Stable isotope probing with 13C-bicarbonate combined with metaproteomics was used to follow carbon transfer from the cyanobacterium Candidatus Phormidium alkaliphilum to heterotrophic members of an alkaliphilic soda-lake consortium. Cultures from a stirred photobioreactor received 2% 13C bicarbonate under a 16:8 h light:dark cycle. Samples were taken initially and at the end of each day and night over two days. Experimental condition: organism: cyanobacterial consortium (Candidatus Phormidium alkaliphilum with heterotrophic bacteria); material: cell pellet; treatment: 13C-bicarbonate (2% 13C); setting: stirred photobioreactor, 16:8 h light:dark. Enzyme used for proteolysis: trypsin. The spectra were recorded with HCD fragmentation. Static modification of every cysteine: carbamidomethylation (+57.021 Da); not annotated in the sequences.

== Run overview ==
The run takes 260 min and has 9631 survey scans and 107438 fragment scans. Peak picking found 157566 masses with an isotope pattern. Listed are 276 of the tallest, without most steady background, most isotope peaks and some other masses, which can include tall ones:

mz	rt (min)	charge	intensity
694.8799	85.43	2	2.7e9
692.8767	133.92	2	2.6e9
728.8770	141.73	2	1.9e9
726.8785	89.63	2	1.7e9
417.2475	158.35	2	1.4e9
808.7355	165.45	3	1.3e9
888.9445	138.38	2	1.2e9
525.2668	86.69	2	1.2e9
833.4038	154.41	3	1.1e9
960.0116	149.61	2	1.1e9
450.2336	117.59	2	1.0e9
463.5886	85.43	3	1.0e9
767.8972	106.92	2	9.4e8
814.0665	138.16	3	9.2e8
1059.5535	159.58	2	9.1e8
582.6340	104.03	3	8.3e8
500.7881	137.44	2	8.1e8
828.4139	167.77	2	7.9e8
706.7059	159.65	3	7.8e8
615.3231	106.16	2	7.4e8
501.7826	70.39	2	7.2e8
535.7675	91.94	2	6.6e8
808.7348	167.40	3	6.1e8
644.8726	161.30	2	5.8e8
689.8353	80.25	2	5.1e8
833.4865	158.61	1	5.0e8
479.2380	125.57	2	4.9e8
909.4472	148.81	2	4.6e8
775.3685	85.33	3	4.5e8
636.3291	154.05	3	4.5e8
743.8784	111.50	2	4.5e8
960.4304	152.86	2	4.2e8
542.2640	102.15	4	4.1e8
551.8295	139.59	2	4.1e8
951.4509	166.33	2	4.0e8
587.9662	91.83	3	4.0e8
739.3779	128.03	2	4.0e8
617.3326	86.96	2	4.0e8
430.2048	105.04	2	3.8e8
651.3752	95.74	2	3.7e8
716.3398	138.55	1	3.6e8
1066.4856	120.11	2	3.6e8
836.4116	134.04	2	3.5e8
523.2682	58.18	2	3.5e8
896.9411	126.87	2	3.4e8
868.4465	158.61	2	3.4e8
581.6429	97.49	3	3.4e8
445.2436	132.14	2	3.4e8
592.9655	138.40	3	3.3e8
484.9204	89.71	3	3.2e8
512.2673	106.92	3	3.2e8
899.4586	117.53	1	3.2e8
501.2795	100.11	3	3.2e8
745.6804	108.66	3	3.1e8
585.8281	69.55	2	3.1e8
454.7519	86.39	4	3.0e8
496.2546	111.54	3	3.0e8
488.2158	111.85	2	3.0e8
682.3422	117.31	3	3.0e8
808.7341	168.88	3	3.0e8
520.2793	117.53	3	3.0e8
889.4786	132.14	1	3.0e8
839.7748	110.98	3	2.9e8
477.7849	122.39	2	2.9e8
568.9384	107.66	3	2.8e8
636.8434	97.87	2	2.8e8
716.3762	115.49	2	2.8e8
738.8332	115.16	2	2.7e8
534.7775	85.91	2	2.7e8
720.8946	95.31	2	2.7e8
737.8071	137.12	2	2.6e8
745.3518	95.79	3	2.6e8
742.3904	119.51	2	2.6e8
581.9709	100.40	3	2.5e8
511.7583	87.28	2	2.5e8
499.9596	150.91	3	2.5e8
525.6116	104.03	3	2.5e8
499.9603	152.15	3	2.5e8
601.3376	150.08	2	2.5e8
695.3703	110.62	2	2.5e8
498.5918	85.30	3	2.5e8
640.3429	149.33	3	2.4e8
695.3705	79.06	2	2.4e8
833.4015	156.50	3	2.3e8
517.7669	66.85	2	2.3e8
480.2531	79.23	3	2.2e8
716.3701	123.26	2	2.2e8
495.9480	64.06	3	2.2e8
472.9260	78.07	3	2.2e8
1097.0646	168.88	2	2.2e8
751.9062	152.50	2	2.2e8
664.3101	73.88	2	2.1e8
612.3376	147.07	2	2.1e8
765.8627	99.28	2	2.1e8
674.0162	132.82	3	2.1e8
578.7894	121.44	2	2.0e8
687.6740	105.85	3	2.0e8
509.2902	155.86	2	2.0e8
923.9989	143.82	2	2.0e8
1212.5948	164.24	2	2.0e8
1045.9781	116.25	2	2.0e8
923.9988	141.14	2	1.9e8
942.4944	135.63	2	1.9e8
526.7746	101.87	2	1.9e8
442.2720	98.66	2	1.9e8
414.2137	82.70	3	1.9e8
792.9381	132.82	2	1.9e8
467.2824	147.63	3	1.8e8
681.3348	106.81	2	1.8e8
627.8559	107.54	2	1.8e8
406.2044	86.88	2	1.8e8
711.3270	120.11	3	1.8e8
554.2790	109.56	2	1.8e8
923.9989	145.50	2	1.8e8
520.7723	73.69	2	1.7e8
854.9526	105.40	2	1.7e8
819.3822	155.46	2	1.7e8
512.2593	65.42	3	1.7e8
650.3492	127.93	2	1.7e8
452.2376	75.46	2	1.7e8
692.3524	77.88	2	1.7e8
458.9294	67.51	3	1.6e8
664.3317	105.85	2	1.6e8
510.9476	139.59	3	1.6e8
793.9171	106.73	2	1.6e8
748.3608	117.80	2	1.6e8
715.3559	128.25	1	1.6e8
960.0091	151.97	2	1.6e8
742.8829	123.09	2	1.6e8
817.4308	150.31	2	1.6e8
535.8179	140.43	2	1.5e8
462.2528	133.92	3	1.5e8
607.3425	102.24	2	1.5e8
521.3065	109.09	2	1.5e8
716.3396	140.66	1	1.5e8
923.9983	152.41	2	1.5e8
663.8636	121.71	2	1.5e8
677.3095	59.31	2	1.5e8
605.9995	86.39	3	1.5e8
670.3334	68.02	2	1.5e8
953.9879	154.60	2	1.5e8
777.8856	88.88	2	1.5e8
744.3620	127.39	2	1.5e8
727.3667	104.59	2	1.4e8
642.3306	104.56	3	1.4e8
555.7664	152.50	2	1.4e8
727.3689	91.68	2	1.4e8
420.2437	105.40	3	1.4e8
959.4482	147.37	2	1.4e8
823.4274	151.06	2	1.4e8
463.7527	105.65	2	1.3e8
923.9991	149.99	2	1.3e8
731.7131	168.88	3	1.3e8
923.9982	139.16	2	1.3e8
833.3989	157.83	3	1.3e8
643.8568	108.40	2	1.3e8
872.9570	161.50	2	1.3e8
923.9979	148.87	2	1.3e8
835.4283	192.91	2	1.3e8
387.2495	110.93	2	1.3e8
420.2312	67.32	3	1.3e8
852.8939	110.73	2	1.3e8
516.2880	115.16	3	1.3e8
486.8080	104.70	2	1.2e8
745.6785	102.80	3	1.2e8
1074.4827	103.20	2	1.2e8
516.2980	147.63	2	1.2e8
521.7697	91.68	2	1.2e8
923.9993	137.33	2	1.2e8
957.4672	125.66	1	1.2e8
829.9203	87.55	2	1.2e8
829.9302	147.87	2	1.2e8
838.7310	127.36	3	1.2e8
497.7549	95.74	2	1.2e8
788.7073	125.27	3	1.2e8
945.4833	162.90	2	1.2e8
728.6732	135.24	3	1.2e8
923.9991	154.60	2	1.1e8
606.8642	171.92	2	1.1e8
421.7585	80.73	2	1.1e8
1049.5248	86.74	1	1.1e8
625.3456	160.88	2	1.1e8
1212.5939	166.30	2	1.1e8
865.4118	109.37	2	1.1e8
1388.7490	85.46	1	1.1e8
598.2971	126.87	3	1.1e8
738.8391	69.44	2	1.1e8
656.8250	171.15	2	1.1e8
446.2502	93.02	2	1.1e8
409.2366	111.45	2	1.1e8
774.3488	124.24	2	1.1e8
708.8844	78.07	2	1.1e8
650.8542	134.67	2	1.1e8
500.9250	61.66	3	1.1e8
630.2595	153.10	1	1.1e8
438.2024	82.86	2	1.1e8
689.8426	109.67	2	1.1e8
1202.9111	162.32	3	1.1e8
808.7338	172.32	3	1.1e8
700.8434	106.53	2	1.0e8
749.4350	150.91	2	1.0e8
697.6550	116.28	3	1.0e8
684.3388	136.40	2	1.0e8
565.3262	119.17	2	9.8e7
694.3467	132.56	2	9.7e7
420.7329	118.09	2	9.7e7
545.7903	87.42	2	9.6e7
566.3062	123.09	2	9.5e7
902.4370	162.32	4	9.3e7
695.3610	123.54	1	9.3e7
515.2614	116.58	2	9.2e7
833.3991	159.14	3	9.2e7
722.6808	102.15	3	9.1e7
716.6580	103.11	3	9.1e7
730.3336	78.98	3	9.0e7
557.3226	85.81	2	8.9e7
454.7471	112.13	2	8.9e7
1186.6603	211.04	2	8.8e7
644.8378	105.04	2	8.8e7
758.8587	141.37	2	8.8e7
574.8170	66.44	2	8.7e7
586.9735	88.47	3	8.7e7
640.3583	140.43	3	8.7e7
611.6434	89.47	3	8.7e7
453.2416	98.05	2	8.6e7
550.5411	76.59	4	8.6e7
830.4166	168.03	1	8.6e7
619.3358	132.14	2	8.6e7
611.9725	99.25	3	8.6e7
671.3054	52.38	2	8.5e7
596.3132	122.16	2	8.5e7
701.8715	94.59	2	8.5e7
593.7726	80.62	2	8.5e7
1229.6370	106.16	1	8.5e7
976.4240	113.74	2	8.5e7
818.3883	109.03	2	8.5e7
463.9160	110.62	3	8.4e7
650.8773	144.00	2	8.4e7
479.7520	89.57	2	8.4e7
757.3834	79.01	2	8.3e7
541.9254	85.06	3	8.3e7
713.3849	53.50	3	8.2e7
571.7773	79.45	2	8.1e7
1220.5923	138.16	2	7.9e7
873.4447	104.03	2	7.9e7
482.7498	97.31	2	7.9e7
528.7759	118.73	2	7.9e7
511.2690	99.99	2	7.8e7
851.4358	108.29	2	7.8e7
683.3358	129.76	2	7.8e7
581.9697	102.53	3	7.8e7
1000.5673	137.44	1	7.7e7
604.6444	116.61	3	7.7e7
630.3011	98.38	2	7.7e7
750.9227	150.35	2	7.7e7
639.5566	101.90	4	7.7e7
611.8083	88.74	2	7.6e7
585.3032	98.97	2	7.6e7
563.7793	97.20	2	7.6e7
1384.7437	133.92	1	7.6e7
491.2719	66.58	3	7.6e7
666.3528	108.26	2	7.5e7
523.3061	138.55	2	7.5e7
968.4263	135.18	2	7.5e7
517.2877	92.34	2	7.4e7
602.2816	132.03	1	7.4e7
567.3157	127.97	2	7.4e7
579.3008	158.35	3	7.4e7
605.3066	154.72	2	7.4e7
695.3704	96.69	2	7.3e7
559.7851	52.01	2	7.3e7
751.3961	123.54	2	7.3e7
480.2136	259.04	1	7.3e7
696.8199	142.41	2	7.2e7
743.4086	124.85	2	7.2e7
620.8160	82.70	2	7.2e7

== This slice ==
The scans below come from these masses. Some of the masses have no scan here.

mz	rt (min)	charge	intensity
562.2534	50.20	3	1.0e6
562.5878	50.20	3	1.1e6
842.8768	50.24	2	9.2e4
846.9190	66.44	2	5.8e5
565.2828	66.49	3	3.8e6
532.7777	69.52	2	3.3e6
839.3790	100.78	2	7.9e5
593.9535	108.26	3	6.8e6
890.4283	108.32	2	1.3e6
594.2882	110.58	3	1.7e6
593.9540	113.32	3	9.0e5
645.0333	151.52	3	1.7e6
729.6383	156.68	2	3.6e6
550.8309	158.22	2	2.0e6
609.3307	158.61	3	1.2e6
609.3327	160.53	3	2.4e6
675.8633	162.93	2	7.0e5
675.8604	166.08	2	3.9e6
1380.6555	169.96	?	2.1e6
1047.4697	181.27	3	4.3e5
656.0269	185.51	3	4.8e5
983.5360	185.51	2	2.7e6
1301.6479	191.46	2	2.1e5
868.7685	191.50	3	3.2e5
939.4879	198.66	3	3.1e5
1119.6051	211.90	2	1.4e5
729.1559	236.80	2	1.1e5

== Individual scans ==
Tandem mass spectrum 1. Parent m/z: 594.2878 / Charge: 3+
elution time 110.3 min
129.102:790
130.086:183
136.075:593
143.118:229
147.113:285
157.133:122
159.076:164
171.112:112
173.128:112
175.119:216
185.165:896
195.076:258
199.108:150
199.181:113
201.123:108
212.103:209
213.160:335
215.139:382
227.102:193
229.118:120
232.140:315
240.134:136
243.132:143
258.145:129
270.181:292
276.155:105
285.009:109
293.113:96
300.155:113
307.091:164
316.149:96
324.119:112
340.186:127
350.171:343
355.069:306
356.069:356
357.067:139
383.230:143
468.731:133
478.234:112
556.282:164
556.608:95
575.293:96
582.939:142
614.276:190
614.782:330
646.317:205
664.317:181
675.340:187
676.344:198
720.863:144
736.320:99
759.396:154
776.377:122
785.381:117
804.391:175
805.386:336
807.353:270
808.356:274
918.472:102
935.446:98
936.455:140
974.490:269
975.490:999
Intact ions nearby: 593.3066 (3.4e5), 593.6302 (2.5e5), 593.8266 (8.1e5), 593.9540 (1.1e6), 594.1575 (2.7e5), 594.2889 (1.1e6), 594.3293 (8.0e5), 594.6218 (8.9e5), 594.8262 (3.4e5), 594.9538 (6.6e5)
Peptide matches:
* NPQ[Deamidated]LVYEKAEEMAEK isolated at M+1 (fair)
* N[Deamidated]PQLVYEKAEEMAEK isolated at M+1 (speculative)
What each peak is, taking the likeliest candidate: y_1-18 at 129.102; y_1-17 at 130.086; Y immonium at 136.075; y_1 at 147.113; b_2-17 at 195.076; b_2 at 212.103; y_2-18 at 258.145; y_2 at 276.155; b_3-17 at 324.119; internal PQ[Deamidated]L at 340.186; y_4 at 478.234; y_10^2 at 614.276; y_10^2 iso1 at 614.782; y_6 at 736.320; y_7 at 807.353; y_7 iso1 at 808.356; y_8 at 935.446; y_8 iso1 at 936.455

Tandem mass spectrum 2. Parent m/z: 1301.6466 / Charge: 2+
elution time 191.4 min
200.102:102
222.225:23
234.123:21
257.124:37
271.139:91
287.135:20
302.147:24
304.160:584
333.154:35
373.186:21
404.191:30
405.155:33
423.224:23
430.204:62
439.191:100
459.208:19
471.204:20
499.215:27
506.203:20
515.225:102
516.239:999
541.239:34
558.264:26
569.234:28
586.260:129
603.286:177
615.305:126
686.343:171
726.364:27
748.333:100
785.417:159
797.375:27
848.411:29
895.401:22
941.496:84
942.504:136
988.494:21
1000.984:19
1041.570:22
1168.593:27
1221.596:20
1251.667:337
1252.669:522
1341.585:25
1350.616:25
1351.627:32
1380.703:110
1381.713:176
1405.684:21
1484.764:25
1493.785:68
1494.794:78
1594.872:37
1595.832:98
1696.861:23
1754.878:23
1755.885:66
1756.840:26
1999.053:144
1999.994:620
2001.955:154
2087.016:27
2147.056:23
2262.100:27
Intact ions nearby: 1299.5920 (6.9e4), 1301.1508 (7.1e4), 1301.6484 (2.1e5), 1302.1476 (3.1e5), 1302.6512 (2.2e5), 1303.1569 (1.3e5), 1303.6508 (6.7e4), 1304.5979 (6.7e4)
Peptide matches:
* AQAANFPFCTIEPNVGVVAVPDER isolated at M+1 (good)
What each peak is: b_2 at 200.102; internal AAN at 257.124; b_3 at 271.139; y_2-17 at 287.135; y_2 at 304.160; internal ANF at 333.154; internal AANF at 404.191; internal PFC at 405.155; internal ANFP at 430.204; b_5-17 at 439.191; y_4-17 at 499.215; internal PFCT at 506.203; y_4 at 516.239; b_6-17 at 586.260; b_6 at 603.286; y_5 at 615.305; y_6 at 686.343; internal PFCTIE at 748.333; y_7 at 785.417; y_9 at 941.496; y_9 iso1 at 942.504; y_12 at 1251.667; y_12 iso1 at 1252.669; b_12 at 1350.616; b_12 iso1 at 1351.627; y_13 at 1380.703; y_13 iso1 at 1381.713; y_14 at 1493.785; y_14 iso1 at 1494.794; y_15 at 1594.872; y_16 at 1754.878; y_16 iso1 at 1755.885

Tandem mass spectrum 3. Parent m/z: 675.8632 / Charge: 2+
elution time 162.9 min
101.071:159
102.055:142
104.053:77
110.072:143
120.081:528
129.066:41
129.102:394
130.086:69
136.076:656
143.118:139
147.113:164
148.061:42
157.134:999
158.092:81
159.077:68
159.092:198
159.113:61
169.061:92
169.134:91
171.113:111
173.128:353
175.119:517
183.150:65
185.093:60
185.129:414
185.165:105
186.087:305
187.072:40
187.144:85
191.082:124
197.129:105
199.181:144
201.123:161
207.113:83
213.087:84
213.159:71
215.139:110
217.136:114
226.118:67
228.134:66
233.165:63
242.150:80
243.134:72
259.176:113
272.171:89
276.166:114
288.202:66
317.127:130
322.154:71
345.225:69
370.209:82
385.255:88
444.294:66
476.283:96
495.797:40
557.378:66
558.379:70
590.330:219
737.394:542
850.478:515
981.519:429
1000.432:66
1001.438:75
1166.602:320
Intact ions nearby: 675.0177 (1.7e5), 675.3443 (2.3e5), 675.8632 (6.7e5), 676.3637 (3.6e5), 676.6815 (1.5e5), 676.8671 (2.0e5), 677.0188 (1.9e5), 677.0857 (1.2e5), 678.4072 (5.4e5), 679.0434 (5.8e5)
Peptide matches:
* AIGQMLFNSLTR (firm)
What each peak is: Q immonium at 101.071; M immonium at 104.053; F immonium at 120.081; internal IG-28 at 143.118; a_2 at 157.134; y_1-17 at 158.092; internal IG at 171.113; internal SL-28 at 173.128; y_1 at 175.119; b_2 at 185.129; internal GQ at 186.087; internal LT-28 at 187.144; internal LT-18 at 197.129; internal SL at 201.123; internal LT at 215.139; b_3 at 242.150; y_2 at 276.166; internal GQM at 317.127; b_4 at 370.209; y_4 at 476.283; y_5 at 590.330; y_6 at 737.394; y_7 at 850.478; y_8 at 981.519; y_10 at 1166.602

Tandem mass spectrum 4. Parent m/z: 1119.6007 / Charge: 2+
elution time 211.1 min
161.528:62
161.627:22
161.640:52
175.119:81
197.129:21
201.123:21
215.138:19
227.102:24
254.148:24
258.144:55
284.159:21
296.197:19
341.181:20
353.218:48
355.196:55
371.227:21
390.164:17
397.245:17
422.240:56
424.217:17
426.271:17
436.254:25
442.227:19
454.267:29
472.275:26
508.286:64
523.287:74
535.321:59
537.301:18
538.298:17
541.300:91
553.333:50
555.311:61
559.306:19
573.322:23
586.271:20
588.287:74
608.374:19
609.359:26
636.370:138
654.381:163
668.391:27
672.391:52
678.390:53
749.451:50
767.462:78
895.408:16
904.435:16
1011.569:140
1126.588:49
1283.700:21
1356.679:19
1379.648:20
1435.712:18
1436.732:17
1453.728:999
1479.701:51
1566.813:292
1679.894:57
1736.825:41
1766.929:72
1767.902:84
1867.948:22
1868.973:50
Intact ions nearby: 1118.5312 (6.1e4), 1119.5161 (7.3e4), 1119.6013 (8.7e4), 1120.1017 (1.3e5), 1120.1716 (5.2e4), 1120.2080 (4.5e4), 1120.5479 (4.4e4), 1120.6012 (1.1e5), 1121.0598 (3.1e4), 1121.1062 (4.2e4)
Peptide matches:
* VGTLTSIIPSE[Methyl]DGYIGLGYIR (good)
What each peak is: y_1 at 175.119; internal TL-18 at 197.129; internal SI at 201.123; internal TL at 215.138; b_3 at 258.144; b_4-18 at 353.218; b_4 at 371.227; b_5-18 at 454.267; b_5 at 472.275; y_4 at 508.286; b_6-18 at 541.300; b_6 at 559.306; b_7-18 at 654.381; b_7 at 672.391; y_6 at 678.390; b_8-18 at 767.462; y_9 at 1011.569; y_10 at 1126.588; y_12 at 1356.679; y_13-18 at 1435.712; y_13 at 1453.728; y_14 at 1566.813; y_15 at 1679.894; y_16 at 1766.929

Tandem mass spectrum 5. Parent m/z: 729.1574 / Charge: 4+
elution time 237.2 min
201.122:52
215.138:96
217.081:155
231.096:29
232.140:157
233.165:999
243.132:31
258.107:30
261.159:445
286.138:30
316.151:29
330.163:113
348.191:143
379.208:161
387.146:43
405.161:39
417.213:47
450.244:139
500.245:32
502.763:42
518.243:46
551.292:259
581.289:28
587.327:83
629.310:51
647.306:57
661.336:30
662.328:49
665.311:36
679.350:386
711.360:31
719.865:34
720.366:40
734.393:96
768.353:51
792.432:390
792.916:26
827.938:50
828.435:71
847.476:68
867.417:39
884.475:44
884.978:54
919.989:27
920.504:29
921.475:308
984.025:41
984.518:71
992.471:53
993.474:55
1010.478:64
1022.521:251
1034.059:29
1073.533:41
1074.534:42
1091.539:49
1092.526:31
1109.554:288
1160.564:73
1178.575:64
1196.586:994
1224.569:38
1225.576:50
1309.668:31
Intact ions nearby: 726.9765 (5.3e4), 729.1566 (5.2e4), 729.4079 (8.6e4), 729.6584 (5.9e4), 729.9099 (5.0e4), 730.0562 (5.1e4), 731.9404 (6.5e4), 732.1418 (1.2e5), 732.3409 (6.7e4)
Peptide matches:
* RAQEQVLATRPFADALAQVLFGLQNR isolated at M+1 (tentative)
What each peak is: y_3 at 417.213; y_5 at 587.327; y_6 at 734.393; b_14^2 at 792.432; b_15^2 at 827.938; b_15^2 iso1 at 828.435; y_7 at 847.476; b_16^2 at 884.475; b_16^2 iso1 at 884.978; b_17^2 at 919.989; b_18^2 at 984.025; b_18^2 iso1 at 984.518

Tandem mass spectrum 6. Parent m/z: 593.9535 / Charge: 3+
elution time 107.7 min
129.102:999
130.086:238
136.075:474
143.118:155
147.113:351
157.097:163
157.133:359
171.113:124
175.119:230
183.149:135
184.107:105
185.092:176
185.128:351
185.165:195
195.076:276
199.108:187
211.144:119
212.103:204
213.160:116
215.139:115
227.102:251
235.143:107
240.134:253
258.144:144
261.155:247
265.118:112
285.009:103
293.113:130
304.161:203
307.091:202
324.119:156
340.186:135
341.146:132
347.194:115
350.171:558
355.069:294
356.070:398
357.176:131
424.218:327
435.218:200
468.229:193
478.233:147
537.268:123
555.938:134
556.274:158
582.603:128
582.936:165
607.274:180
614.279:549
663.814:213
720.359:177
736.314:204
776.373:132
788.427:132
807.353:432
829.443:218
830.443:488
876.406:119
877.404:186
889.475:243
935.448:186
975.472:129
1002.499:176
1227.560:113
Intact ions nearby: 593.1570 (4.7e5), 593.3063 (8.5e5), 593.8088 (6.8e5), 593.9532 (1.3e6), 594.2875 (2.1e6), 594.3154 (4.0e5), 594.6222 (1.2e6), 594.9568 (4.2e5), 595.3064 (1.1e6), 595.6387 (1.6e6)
Peptide matches:
* NPQ[Deamidated]LVYEKAEEMAEK (good)
What each peak is: y_1-18 at 129.102; y_1-17 at 130.086; Y immonium at 136.075; y_1 at 147.113; a_2 at 184.107; b_2-17 at 195.076; b_2 at 212.103; y_2-18 at 258.144; b_3-17 at 324.119; internal PQ[Deamidated]L at 340.186; b_3 at 341.146; y_3 at 347.194; y_8^2 at 468.229; y_4 at 478.233; y_14^3 at 555.938; y_14^3 iso1 at 556.274; y_5 at 607.274; y_10^2 at 614.279; y_11^2 at 663.814; y_12^2 at 720.359; y_6 at 736.314; y_13-17^2 at 776.373; y_7 at 807.353; y_8 at 935.448; y_10 at 1227.560

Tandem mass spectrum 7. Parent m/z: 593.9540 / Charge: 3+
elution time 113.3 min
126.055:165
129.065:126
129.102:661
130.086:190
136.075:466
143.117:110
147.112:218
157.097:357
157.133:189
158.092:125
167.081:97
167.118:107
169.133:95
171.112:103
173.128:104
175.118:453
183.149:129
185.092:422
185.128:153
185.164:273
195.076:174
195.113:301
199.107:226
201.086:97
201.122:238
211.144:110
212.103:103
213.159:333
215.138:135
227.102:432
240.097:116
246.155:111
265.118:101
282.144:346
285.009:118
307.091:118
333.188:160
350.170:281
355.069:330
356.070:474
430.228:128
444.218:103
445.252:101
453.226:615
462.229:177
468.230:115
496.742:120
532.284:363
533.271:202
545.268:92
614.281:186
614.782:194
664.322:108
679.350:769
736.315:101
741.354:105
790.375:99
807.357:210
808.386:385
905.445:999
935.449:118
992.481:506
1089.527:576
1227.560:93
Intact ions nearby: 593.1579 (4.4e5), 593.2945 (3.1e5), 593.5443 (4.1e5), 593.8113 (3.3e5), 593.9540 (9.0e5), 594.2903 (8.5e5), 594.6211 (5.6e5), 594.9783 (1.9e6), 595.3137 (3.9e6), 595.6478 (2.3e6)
Same precursor as scan 6, but 6 min later. Recurring here: scan 6's b_2, y_1, y_6, y_7, y_8, y_8^2, y_10 and y_10^2.
Peptide matches:
* NPQ[Deamidated]LVYEKAEEMAEK (tentative)
* N[Deamidated]PQLVYEKAEEMAEK (speculative)
* NPQLVYEKAEEMAEK isolated at M+1 (speculative)
The 1 Da shift has two readings: isotope or deamidation.
What each peak is, taking the likeliest candidate: y_1-18 at 129.102; y_1-17 at 130.086; Y immonium at 136.075; y_1 at 147.112; b_2-17 at 195.076; b_2 at 212.103; y_8^2 at 468.230; y_10^2 at 614.281; y_10^2 iso1 at 614.782; y_6 at 736.315; y_7 at 807.357; y_8 at 935.449; y_10 at 1227.560

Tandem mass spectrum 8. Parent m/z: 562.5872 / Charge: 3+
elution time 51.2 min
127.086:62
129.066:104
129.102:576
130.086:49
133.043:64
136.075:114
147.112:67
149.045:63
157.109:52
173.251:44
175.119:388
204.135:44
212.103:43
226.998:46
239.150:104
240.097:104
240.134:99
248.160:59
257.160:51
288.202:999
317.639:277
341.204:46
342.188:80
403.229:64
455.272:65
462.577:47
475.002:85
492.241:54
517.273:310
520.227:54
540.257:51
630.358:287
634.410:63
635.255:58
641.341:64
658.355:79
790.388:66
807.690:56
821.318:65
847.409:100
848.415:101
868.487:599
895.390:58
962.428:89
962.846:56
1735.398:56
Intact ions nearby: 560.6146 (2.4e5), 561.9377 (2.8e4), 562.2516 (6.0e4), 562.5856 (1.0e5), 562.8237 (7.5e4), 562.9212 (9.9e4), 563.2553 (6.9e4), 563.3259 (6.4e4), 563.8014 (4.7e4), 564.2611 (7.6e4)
Peptide matches:
* QQSGHNADGCLNDIR isolated at M+1 (firm)
What each peak is: C(cam) immonium at 133.043; y_1-18 at 157.109; y_1 at 175.119; b_2-17 at 240.097; y_2 at 288.202; b_6-18^2 at 317.639; y_3 at 403.229; y_4 at 517.273; b_5-18 at 520.227; y_5 at 630.358; b_6-17 at 635.255; y_6 at 790.388; b_8-17 at 821.318; y_7 at 847.409; y_7 iso1 at 848.415; y_8 at 962.428

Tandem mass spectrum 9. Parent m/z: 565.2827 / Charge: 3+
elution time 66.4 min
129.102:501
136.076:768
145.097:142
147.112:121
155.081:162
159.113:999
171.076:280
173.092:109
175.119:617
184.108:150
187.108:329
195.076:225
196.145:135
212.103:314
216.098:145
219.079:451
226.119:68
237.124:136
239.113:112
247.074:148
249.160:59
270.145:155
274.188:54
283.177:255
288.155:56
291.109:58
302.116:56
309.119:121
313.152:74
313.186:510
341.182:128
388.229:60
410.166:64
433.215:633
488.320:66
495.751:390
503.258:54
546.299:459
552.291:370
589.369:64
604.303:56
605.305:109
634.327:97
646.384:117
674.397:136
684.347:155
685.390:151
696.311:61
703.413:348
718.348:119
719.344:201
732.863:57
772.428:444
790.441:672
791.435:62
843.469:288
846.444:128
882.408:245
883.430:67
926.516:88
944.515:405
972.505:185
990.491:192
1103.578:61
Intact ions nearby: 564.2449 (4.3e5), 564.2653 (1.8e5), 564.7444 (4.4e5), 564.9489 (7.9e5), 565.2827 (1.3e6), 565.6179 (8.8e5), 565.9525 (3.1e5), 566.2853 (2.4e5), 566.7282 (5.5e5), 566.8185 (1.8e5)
Peptide matches:
* NPNTYLGSGDKLGSNR isolated at M+1 (firm)
What each peak is: Y immonium at 136.076; y_1 at 175.119; a_2 at 184.108; b_2-17 at 195.076; b_2 at 212.103; b_3-17 at 309.119; internal PNT at 313.152; b_4-17 at 410.166; y_4 at 433.215; y_10^2 at 495.751; y_5 at 546.299; y_11^2 at 552.291; y_6 at 674.397; y_13^2 at 684.347; y_14-17^2 at 732.863; y_8 at 846.444; y_10 at 990.491; y_11 at 1103.578

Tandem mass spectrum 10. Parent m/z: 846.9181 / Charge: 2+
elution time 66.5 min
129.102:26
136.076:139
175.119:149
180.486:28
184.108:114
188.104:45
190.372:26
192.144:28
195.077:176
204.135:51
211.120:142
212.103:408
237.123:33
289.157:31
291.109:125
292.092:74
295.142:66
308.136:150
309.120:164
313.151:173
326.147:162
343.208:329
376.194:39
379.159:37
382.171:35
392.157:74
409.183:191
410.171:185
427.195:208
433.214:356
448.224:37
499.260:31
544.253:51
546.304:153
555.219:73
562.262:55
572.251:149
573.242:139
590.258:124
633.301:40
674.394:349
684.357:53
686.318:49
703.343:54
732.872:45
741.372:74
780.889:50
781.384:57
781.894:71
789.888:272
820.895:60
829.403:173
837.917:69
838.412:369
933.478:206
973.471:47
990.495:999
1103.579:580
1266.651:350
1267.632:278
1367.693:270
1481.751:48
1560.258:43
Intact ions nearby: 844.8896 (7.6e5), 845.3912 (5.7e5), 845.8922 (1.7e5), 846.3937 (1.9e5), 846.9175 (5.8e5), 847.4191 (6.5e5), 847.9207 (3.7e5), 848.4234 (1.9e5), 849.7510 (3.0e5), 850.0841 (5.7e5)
Peptide matches:
* NPNTYLGSGDKLGSNR (firm)
What each peak is: Y immonium at 136.076; y_1 at 175.119; a_2 at 184.108; b_2-17 at 195.077; b_2 at 212.103; y_2 at 289.157; internal PNT-18 at 295.142; b_3-18 at 308.136; b_3-17 at 309.120; internal PNT at 313.151; b_3 at 326.147; y_3 at 376.194; internal NTY at 379.159; b_4-18 at 409.183; b_4-17 at 410.171; b_4 at 427.195; y_4 at 433.214; y_5 at 546.304; a_5 at 562.262; b_5-18 at 572.251; b_5 at 590.258; y_6 at 674.394; y_13^2 at 684.357; b_6-17 at 686.318; b_6 at 703.343; y_14^2 at 741.372; y_15-18^2 at 780.889; y_15-17^2 at 781.384; y_15^2 at 789.888; precursor-18^2 at 837.917; precursor-17^2 at 838.412; y_9 at 933.478; y_10-17 at 973.471; y_10 at 990.495; y_11 at 1103.579; y_12 at 1266.651; y_13 at 1367.693; y_14 at 1481.751

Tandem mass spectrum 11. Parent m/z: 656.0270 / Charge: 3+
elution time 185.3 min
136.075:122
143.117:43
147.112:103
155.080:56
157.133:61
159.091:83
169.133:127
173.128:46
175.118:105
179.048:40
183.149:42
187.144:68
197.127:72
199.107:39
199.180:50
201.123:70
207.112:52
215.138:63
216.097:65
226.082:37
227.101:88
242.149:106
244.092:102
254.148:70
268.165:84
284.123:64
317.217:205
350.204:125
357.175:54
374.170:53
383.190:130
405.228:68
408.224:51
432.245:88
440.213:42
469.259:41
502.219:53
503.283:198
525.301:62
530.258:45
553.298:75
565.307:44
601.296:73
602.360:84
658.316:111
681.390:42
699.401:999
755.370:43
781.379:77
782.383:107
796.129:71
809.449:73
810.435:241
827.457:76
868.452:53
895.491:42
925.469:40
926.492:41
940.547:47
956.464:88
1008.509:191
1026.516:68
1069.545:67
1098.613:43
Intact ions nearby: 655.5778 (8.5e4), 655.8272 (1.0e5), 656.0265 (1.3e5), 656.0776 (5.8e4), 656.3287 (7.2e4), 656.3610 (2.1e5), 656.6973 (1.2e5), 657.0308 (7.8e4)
Peptide matches:
* VGPEFAGPLGTLQPVADGLK (firm)
What each peak is: y_1 at 147.112; internal GP at 155.080; internal PV-28 at 169.133; internal TL-28 at 187.144; internal PV at 197.127; internal PE-28 at 199.107; internal TL at 215.138; internal PE at 227.101; internal LQ at 242.149; internal ADG at 244.092; b_3 at 254.148; internal GPL at 268.165; internal GPE at 284.123; y_3 at 317.217; y_7^2 at 350.204; internal ADGL at 357.175; internal PEF at 374.170; b_4 at 383.190; y_8-18^2 at 405.228; y_4 at 432.245; internal PVADG at 440.213; y_5 at 503.283; b_5 at 530.258; internal PVADGL at 553.298; b_6 at 601.296; b_7 at 658.316; y_7-18 at 681.390; y_7 at 699.401; b_8 at 755.370; y_8-18 at 809.449; y_8-17 at 810.435; y_8 at 827.457; b_9 at 868.452; b_10 at 925.469; y_9 at 940.547; b_11-18 at 1008.509; b_11 at 1026.516; y_11 at 1098.613

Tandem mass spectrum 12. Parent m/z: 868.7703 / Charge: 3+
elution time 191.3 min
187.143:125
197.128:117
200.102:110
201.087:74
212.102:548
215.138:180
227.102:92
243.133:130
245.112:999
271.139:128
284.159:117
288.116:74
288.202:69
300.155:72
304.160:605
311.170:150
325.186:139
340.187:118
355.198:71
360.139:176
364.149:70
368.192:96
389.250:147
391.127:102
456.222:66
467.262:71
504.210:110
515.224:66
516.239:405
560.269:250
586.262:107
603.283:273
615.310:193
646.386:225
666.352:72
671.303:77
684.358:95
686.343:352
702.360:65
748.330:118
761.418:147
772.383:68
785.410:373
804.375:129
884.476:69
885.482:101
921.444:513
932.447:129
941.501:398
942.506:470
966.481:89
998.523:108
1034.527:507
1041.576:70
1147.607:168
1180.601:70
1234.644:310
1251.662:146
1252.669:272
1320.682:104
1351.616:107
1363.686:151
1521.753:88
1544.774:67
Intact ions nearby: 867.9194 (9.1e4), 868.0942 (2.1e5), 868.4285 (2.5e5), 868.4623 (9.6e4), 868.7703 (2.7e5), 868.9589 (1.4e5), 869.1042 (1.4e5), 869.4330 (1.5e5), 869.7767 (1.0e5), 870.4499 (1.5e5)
Peptide matches:
* AEAANFPFCTIEPNVGVVAVPDER isolated at M+2 (good)
What each peak is: b_2 at 201.087; internal NVG at 271.139; y_2 at 304.160; internal PNV at 311.170; internal IEP at 340.187; internal PNVG at 368.192; internal PNVGV at 467.262; internal CTIE at 504.210; y_4 at 516.239; b_6-18 at 586.262; y_5 at 615.310; y_6 at 686.343; internal PFCTIE at 748.330; y_7 at 785.410; y_8 at 884.476; y_8 iso1 at 885.482; y_9 at 941.501; y_9 iso1 at 942.506; y_12-17 at 1234.644; y_12 at 1251.662; y_12 iso1 at 1252.669; y_13-17 at 1363.686

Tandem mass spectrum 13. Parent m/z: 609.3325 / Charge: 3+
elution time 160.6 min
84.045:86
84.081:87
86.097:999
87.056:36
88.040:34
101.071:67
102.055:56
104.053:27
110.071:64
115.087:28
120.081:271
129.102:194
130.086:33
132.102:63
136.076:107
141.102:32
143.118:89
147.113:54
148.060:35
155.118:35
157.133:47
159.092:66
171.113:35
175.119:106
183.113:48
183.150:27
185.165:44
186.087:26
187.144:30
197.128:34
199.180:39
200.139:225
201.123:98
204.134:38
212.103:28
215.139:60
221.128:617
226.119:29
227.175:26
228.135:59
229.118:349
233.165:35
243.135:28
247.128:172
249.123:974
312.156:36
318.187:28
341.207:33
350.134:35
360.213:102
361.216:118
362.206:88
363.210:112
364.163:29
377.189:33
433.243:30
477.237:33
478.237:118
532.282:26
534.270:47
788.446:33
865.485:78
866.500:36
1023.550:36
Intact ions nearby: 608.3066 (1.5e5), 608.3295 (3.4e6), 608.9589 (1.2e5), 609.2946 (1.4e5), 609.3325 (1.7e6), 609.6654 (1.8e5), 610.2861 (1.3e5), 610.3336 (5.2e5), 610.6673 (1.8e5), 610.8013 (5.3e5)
Peptide matches:
* NIFSDLLSAPSPPKPSR (good)
What each peak is: K-17 immonium at 84.081; L/I immonium at 86.097; a_1 at 87.056; D immonium at 88.040; F immonium at 120.081; y_1 at 175.119; a_2 at 200.139; b_2 at 228.135; y_6^2 at 341.207; internal FSD at 350.134; y_8^2 at 433.243; y_8 at 865.485; y_10 at 1023.550

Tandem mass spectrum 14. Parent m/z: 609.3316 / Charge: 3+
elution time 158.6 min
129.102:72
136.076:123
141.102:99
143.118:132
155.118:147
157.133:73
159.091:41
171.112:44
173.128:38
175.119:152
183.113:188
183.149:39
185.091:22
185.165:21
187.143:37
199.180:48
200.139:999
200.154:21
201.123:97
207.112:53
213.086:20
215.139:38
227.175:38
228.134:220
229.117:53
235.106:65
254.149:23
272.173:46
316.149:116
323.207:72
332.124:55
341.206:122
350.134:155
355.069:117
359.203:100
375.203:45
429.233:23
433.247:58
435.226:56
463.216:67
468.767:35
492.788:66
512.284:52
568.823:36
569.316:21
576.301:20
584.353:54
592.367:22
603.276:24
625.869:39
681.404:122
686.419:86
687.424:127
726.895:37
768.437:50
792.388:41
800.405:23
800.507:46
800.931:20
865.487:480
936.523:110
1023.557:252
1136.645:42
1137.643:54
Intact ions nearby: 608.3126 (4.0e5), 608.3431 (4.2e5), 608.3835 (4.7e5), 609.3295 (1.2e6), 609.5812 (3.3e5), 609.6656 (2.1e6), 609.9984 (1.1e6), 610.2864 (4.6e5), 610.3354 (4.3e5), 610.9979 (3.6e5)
Same precursor as scan 13, but 2 min earlier. The peaks in common include scan 13's b_2, y_1, y_6^2, y_8, y_8^2 and y_10.
Peptide matches:
* NIFSDLLSAPSPPKPSR (firm)
What each peak is: internal LS-28 at 173.128; y_1 at 175.119; internal LS-18 at 183.113; internal PS at 185.091; internal LL-28 at 199.180; a_2 at 200.139; internal LS at 201.123; internal FS-28 at 207.112; internal LL at 227.175; b_2 at 228.134; internal DL at 229.117; internal FS at 235.106; internal SDL at 316.149; internal PPK at 323.207; internal FSD-18 at 332.124; y_6^2 at 341.206; internal FSD at 350.134; y_3 at 359.203; b_3 at 375.203; internal SDLL at 429.233; y_8^2 at 433.247; internal IFSD at 463.216; y_9^2 at 468.767; y_10^2 at 512.284; y_11^2 at 568.823; y_5 at 584.353; y_6 at 681.404; y_7 at 768.437; y_8 at 865.487; y_9 at 936.523; y_10 at 1023.557; y_11 at 1136.645; y_11 iso1 at 1137.643

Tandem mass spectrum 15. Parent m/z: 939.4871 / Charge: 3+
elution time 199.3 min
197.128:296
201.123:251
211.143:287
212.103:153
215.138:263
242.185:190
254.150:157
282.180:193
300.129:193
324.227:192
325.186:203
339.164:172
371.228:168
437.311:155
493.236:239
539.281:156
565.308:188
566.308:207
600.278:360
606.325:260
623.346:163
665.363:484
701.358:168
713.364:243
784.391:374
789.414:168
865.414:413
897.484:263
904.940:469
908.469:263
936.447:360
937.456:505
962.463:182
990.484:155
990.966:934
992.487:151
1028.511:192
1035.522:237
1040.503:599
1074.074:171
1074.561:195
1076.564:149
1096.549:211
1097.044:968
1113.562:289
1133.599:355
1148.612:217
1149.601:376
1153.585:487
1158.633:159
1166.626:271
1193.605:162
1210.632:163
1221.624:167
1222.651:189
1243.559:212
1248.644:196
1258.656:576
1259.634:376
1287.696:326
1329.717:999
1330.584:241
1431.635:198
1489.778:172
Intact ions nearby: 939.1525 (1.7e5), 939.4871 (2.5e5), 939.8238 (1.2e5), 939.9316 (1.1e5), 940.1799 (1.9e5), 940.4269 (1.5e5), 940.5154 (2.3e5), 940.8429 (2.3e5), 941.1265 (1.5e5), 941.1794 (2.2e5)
Peptide matches:
* ANNPLILVGN[Deamidated]GAIRDDASDALTEFATR isolated at M+1 (fair)
What each peak is: b_3 at 300.129; internal PLI at 324.227; internal NPL at 325.186; internal PLIL at 437.311; b_5-17 at 493.236; b_6-17 at 606.325; b_6 at 623.346; y_17^2 at 904.940; y_8 at 908.469; y_18^2 at 962.463; y_19^2 at 990.966; y_20^2 at 1040.503; b_22^2 at 1097.044; y_22^2 at 1153.585; y_24^2 at 1258.656

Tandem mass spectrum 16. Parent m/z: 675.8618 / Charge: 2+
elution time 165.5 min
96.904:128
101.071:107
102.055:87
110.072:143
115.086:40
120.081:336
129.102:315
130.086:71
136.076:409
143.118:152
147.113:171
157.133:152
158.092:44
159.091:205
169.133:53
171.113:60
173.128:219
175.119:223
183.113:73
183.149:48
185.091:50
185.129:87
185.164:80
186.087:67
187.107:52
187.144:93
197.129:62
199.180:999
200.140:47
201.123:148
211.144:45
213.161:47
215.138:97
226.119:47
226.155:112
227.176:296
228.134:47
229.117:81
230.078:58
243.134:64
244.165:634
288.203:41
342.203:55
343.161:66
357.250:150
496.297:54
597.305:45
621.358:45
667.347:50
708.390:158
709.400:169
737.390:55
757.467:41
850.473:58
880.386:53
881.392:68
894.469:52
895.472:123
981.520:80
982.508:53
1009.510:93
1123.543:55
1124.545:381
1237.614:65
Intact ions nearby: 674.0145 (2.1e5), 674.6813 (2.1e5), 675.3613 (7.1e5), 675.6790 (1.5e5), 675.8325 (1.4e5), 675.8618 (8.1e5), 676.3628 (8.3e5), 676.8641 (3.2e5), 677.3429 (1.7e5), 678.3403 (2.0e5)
The same precursor as scan 3, but 3 min later. Shared peaks include that scan's b_2, y_1, y_6, y_7 and y_8.
Peptide matches:
* AIGQMLFNSLTR (good)
What each peak is: Q immonium at 101.071; F immonium at 120.081; a_2 at 157.133; y_1-17 at 158.092; y_1 at 175.119; b_2 at 185.129; b_6-17 at 597.305; precursor-17^2 at 667.347; y_6 at 737.390; y_7 at 850.473; y_8 at 981.520

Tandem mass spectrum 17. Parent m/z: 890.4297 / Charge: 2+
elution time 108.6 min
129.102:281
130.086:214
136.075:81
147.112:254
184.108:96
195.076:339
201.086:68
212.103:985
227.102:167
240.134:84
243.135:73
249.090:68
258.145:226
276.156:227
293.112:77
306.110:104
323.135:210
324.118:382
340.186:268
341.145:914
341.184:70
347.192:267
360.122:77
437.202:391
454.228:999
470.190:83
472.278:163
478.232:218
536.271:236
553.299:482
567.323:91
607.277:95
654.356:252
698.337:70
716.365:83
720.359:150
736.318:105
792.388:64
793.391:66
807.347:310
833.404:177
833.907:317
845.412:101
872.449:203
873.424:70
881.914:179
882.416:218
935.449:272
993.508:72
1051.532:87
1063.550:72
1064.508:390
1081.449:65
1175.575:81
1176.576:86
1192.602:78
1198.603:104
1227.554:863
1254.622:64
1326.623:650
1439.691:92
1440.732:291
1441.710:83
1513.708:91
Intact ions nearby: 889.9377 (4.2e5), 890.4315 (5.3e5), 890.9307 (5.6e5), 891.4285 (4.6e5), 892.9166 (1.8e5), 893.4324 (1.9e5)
The same neutral mass as scan 6, in a different charge state. Recurring here: scan 6's y_3, y_4, y_5, y_6, y_7, y_8, y_10 and y_12^2.
Peptide matches:
* NPQ[Deamidated]LVYEKAEEMAEK (firm)
What each peak is: y_1-18 at 129.102; y_1-17 at 130.086; Y immonium at 136.075; y_1 at 147.112; a_2 at 184.108; b_2-17 at 195.076; internal AE at 201.086; b_2 at 212.103; internal PQ[Deamidated] at 227.102; internal Q[Deamidated]L at 243.135; y_2-18 at 258.145; y_2 at 276.156; internal YE at 293.112; b_3-18 at 323.135; b_3-17 at 324.118; internal PQ[Deamidated]L at 340.186; b_3 at 341.145; y_3 at 347.192; b_4-17 at 437.202; b_4 at 454.228; y_4 at 478.232; b_5-17 at 536.271; b_5 at 553.299; y_5 at 607.277; b_6 at 716.365; y_12^2 at 720.359; y_6 at 736.318; y_7 at 807.347; y_14^2 at 833.404; y_14^2 iso1 at 833.907; precursor-17^2 at 881.914; precursor-17^2 iso1 at 882.416; y_8 at 935.449; y_10 at 1227.554; y_11 at 1326.623

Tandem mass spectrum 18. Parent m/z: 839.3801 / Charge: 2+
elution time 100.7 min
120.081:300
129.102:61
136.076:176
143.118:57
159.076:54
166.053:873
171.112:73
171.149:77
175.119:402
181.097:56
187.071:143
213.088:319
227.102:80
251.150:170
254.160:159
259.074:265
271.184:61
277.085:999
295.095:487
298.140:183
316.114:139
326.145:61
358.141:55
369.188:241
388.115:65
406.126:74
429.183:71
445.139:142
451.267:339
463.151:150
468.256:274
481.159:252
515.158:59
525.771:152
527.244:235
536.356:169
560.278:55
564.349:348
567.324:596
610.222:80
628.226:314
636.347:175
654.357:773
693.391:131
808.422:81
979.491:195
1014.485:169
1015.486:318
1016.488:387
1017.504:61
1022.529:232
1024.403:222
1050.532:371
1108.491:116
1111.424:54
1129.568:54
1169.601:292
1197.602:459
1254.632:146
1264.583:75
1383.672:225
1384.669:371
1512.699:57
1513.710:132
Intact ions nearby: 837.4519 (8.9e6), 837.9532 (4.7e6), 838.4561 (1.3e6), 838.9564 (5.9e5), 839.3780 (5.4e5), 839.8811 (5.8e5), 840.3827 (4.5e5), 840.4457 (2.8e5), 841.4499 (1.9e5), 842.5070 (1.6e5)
Peptide matches:
* RPDVVSPGGNAFGEEM[Oxidation] (firm)
What each peak is: F immonium at 120.081; internal GE-28 at 159.076; y_1 at 166.053; internal GE at 187.071; internal PD at 213.088; b_2 at 254.160; y_2-18 at 277.085; y_2 at 295.095; internal GEE at 316.114; internal PGGN at 326.145; b_3 at 369.188; y_3-18 at 406.126; y_4-18 at 463.151; b_4 at 468.256; y_4 at 481.159; b_11^2 at 525.771; b_5 at 567.324; y_5-18 at 610.222; y_5 at 628.226; b_6-18 at 636.347; b_6 at 654.357; b_8 at 808.422; b_10 at 979.491; y_10 at 1024.403; b_11 at 1050.532; y_11 at 1111.424; a_12 at 1169.601; b_12 at 1197.602; b_13 at 1254.632; b_14 at 1383.672; b_14 iso1 at 1384.669; b_15 at 1512.699

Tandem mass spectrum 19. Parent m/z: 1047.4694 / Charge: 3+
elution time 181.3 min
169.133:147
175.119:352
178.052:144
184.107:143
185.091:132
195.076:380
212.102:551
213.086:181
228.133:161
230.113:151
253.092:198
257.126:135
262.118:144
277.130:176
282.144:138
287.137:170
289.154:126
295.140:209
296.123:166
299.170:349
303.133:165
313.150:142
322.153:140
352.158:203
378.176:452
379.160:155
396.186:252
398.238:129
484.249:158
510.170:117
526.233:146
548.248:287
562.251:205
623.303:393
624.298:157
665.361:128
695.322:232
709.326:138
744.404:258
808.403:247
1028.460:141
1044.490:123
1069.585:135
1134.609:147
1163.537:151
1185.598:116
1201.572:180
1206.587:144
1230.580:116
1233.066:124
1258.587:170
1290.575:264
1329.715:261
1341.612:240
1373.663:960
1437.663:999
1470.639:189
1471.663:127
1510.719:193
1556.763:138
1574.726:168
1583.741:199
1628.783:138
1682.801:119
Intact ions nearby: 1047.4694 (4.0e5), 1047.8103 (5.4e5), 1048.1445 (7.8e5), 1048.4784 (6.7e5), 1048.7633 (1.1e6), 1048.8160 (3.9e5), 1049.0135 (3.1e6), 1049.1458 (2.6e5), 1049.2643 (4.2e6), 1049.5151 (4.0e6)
Peptide matches:
* NPTTFDGEFDISELHPATSSSDIFPEMR (good)
What each peak is: y_1 at 175.119; a_2 at 184.107; b_2-17 at 195.076; b_2 at 212.102; b_3-18 at 295.140; b_3-17 at 296.123; b_3 at 313.150; b_4-18 at 396.186; internal PTTFD at 562.251; y_22^2 at 1233.066; y_23^2 at 1290.575; y_13 at 1437.663; y_14 at 1574.726

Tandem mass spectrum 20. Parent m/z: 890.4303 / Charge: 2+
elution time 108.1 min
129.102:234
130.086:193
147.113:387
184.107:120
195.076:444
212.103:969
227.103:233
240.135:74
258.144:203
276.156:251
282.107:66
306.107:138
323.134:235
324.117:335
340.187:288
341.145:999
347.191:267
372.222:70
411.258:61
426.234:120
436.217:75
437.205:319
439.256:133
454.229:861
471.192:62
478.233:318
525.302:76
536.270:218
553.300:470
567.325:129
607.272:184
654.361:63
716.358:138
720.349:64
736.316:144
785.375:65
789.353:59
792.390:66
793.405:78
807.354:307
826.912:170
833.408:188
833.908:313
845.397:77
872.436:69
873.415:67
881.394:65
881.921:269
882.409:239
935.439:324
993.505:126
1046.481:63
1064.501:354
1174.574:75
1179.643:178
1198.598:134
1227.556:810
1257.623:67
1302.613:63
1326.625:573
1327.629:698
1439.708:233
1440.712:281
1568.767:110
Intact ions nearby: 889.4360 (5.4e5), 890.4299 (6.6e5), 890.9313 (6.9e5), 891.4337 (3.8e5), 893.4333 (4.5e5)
The same precursor as scan 17. Recurring here: that scan's y_5, y_6, y_7, y_8, y_10, y_11, y_12^2 and y_14^2.
Peptide matches:
* NPQ[Deamidated]LVYEKAEEMAEK (firm)
What each peak is: y_1-18 at 129.102; y_1-17 at 130.086; y_1 at 147.113; a_2 at 184.107; b_2-17 at 195.076; b_2 at 212.103; internal PQ[Deamidated] at 227.103; y_2-18 at 258.144; y_2 at 276.156; b_3-18 at 323.134; b_3-17 at 324.117; internal PQ[Deamidated]L at 340.187; b_3 at 341.145; y_3 at 347.191; a_4 at 426.234; b_4-18 at 436.217; b_4-17 at 437.205; internal PQ[Deamidated]LV at 439.256; b_4 at 454.229; y_4 at 478.233; a_5 at 525.302; b_5-17 at 536.270; b_5 at 553.300; y_5 at 607.272; b_6 at 716.358; y_12^2 at 720.349; y_6 at 736.316; y_7-18 at 789.353; y_7 at 807.354; y_14^2 at 833.408; y_14^2 iso1 at 833.908; b_7 at 845.397; precursor-17^2 at 881.921; y_8 at 935.439; y_9-18 at 1046.481; y_9 at 1064.501; y_10 at 1227.556; b_11 at 1302.613; y_11 at 1326.625; y_11 iso1 at 1327.629; y_12 at 1439.708; y_12 iso1 at 1440.712; y_13 at 1568.767

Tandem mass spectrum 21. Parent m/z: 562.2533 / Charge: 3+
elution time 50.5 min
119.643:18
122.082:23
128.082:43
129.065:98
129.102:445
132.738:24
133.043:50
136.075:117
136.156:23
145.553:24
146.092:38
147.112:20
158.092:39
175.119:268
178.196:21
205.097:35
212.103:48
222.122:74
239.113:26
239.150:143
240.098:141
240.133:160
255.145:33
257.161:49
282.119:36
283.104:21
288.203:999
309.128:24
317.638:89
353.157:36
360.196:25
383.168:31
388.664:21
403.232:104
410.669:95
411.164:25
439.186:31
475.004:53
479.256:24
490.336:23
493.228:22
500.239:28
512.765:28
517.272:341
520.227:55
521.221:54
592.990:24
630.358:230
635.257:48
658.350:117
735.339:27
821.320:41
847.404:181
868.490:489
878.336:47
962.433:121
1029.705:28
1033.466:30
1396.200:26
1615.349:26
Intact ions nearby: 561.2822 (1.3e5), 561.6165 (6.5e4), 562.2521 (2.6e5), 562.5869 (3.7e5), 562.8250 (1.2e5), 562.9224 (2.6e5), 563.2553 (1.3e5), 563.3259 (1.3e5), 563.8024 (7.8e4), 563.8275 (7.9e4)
Peptide matches:
* QQSGHNADGCLNDIR (firm)
What each peak is: C(cam) immonium at 133.043; y_1-17 at 158.092; y_1 at 175.119; b_2-18 at 239.113; b_2-17 at 240.098; internal SGH at 282.119; y_2 at 288.203; internal GHN at 309.128; b_6-18^2 at 317.638; b_7-18^2 at 353.157; b_4-18 at 383.168; y_3 at 403.232; b_8-18^2 at 410.669; b_8-17^2 at 411.164; b_9-18^2 at 439.186; y_4-17 at 500.239; y_4 at 517.272; b_5-18 at 520.227; y_5 at 630.358; b_6-17 at 635.257; b_8-17 at 821.320; y_7 at 847.404; b_9-17 at 878.336; y_8 at 962.433; y_9 at 1033.466

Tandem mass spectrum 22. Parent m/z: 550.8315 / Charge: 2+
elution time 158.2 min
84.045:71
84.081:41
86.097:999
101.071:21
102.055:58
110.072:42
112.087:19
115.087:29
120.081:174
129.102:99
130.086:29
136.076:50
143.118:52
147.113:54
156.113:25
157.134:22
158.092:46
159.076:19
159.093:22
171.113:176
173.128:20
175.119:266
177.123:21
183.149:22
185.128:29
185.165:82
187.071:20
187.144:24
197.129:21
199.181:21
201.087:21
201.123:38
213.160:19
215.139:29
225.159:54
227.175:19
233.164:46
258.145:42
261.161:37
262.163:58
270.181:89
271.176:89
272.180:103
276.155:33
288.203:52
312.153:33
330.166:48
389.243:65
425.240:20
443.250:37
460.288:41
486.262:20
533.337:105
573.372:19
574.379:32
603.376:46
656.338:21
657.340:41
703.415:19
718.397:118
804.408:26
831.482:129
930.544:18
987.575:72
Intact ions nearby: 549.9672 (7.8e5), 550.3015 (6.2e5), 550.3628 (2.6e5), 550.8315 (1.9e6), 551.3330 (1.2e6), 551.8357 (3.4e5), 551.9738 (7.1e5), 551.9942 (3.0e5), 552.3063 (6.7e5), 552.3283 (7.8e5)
Peptide matches:
* IGVIDTLLEK (firm)
What each peak is: E-18 immonium at 84.045; K-17 immonium at 84.081; L/I immonium at 86.097; E immonium at 102.055; y_1-18 at 129.102; y_1-17 at 130.086; a_2 at 143.118; y_1 at 147.113; b_2 at 171.113; internal VI-28 at 185.165; internal TL-28 at 187.144; internal TL-18 at 197.129; internal LL-28 at 199.181; internal VI at 213.160; internal TL at 215.139; internal LL at 227.175; y_2-18 at 258.145; b_3 at 270.181; y_2 at 276.155; internal IDT-18 at 312.153; internal IDT at 330.166; y_3 at 389.243; internal IDTL at 443.250; y_5 at 603.376; y_6 at 718.397; y_7 at 831.482; y_8 at 930.544; y_9 at 987.575

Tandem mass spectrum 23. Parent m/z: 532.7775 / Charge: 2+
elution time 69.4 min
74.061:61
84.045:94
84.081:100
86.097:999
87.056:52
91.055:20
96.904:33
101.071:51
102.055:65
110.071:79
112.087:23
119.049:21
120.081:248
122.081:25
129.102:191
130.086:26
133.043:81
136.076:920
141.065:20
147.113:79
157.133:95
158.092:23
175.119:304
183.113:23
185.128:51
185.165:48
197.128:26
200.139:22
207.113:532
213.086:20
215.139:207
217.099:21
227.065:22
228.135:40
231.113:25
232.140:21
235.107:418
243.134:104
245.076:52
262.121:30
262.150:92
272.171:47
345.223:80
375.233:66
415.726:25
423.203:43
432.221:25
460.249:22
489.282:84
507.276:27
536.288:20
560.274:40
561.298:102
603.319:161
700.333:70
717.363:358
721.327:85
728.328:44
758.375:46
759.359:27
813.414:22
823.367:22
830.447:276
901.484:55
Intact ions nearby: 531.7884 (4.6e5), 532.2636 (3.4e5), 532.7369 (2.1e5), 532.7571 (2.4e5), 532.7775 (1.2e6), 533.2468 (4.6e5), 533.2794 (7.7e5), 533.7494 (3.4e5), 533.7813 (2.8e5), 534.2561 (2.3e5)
Peptide matches:
* YALNNNLSR (firm)
What each peak is: L/I immonium at 86.097; N immonium at 87.056; R-17 immonium at 112.087; Y immonium at 136.076; internal AL-28 at 157.133; y_1-17 at 158.092; y_1 at 175.119; internal AL at 185.128; internal LN-28 at 200.139; a_2 at 207.113; b_2-18 at 217.099; internal LN at 228.135; b_2 at 235.107; y_2 at 262.150; y_3 at 375.233; y_7^2 at 415.726; y_4 at 489.282; y_5 at 603.319; y_6-17 at 700.333; y_6 at 717.363; y_7-17 at 813.414; y_7 at 830.447; y_8 at 901.484

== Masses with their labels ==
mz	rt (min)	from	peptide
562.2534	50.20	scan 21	QQSGHNADGCLNDIR
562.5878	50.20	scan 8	QQSGHNADGCLNDIR isolated at M+1
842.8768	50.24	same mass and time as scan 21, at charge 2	QQSGHNADGCLNDIR
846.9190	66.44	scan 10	NPNTYLGSGDKLGSNR
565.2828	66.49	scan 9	NPNTYLGSGDKLGSNR isolated at M+1
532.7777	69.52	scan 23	YALNNNLSR
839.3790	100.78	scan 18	RPDVVSPGGNAFGEEM[Oxidation]
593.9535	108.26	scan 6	NPQ[Deamidated]LVYEKAEEMAEK
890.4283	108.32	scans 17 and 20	NPQ[Deamidated]LVYEKAEEMAEK
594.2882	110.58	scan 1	NPQ[Deamidated]LVYEKAEEMAEK isolated at M+1 (uncertain)
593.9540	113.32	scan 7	NPQ[Deamidated]LVYEKAEEMAEK (uncertain)
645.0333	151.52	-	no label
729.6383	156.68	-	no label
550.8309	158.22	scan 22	IGVIDTLLEK
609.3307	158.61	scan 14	NIFSDLLSAPSPPKPSR
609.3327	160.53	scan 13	NIFSDLLSAPSPPKPSR
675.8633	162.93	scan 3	AIGQMLFNSLTR
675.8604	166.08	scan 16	AIGQMLFNSLTR
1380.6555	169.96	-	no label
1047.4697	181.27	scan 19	NPTTFDGEFDISELHPATSSSDIFPEMR
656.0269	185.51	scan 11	VGPEFAGPLGTLQPVADGLK
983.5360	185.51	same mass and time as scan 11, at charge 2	VGPEFAGPLGTLQPVADGLK
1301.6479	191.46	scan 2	AQAANFPFCTIEPNVGVVAVPDER isolated at M+1
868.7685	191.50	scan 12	AEAANFPFCTIEPNVGVVAVPDER isolated at M+2
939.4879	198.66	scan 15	ANNPLILVGN[Deamidated]GAIRDDASDALTEFATR isolated at M+1 (uncertain)
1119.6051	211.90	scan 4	VGTLTSIIPSE[Methyl]DGYIGLGYIR
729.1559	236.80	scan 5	RAQEQVLATRPFADALAQVLFGLQNR isolated at M+1 (uncertain)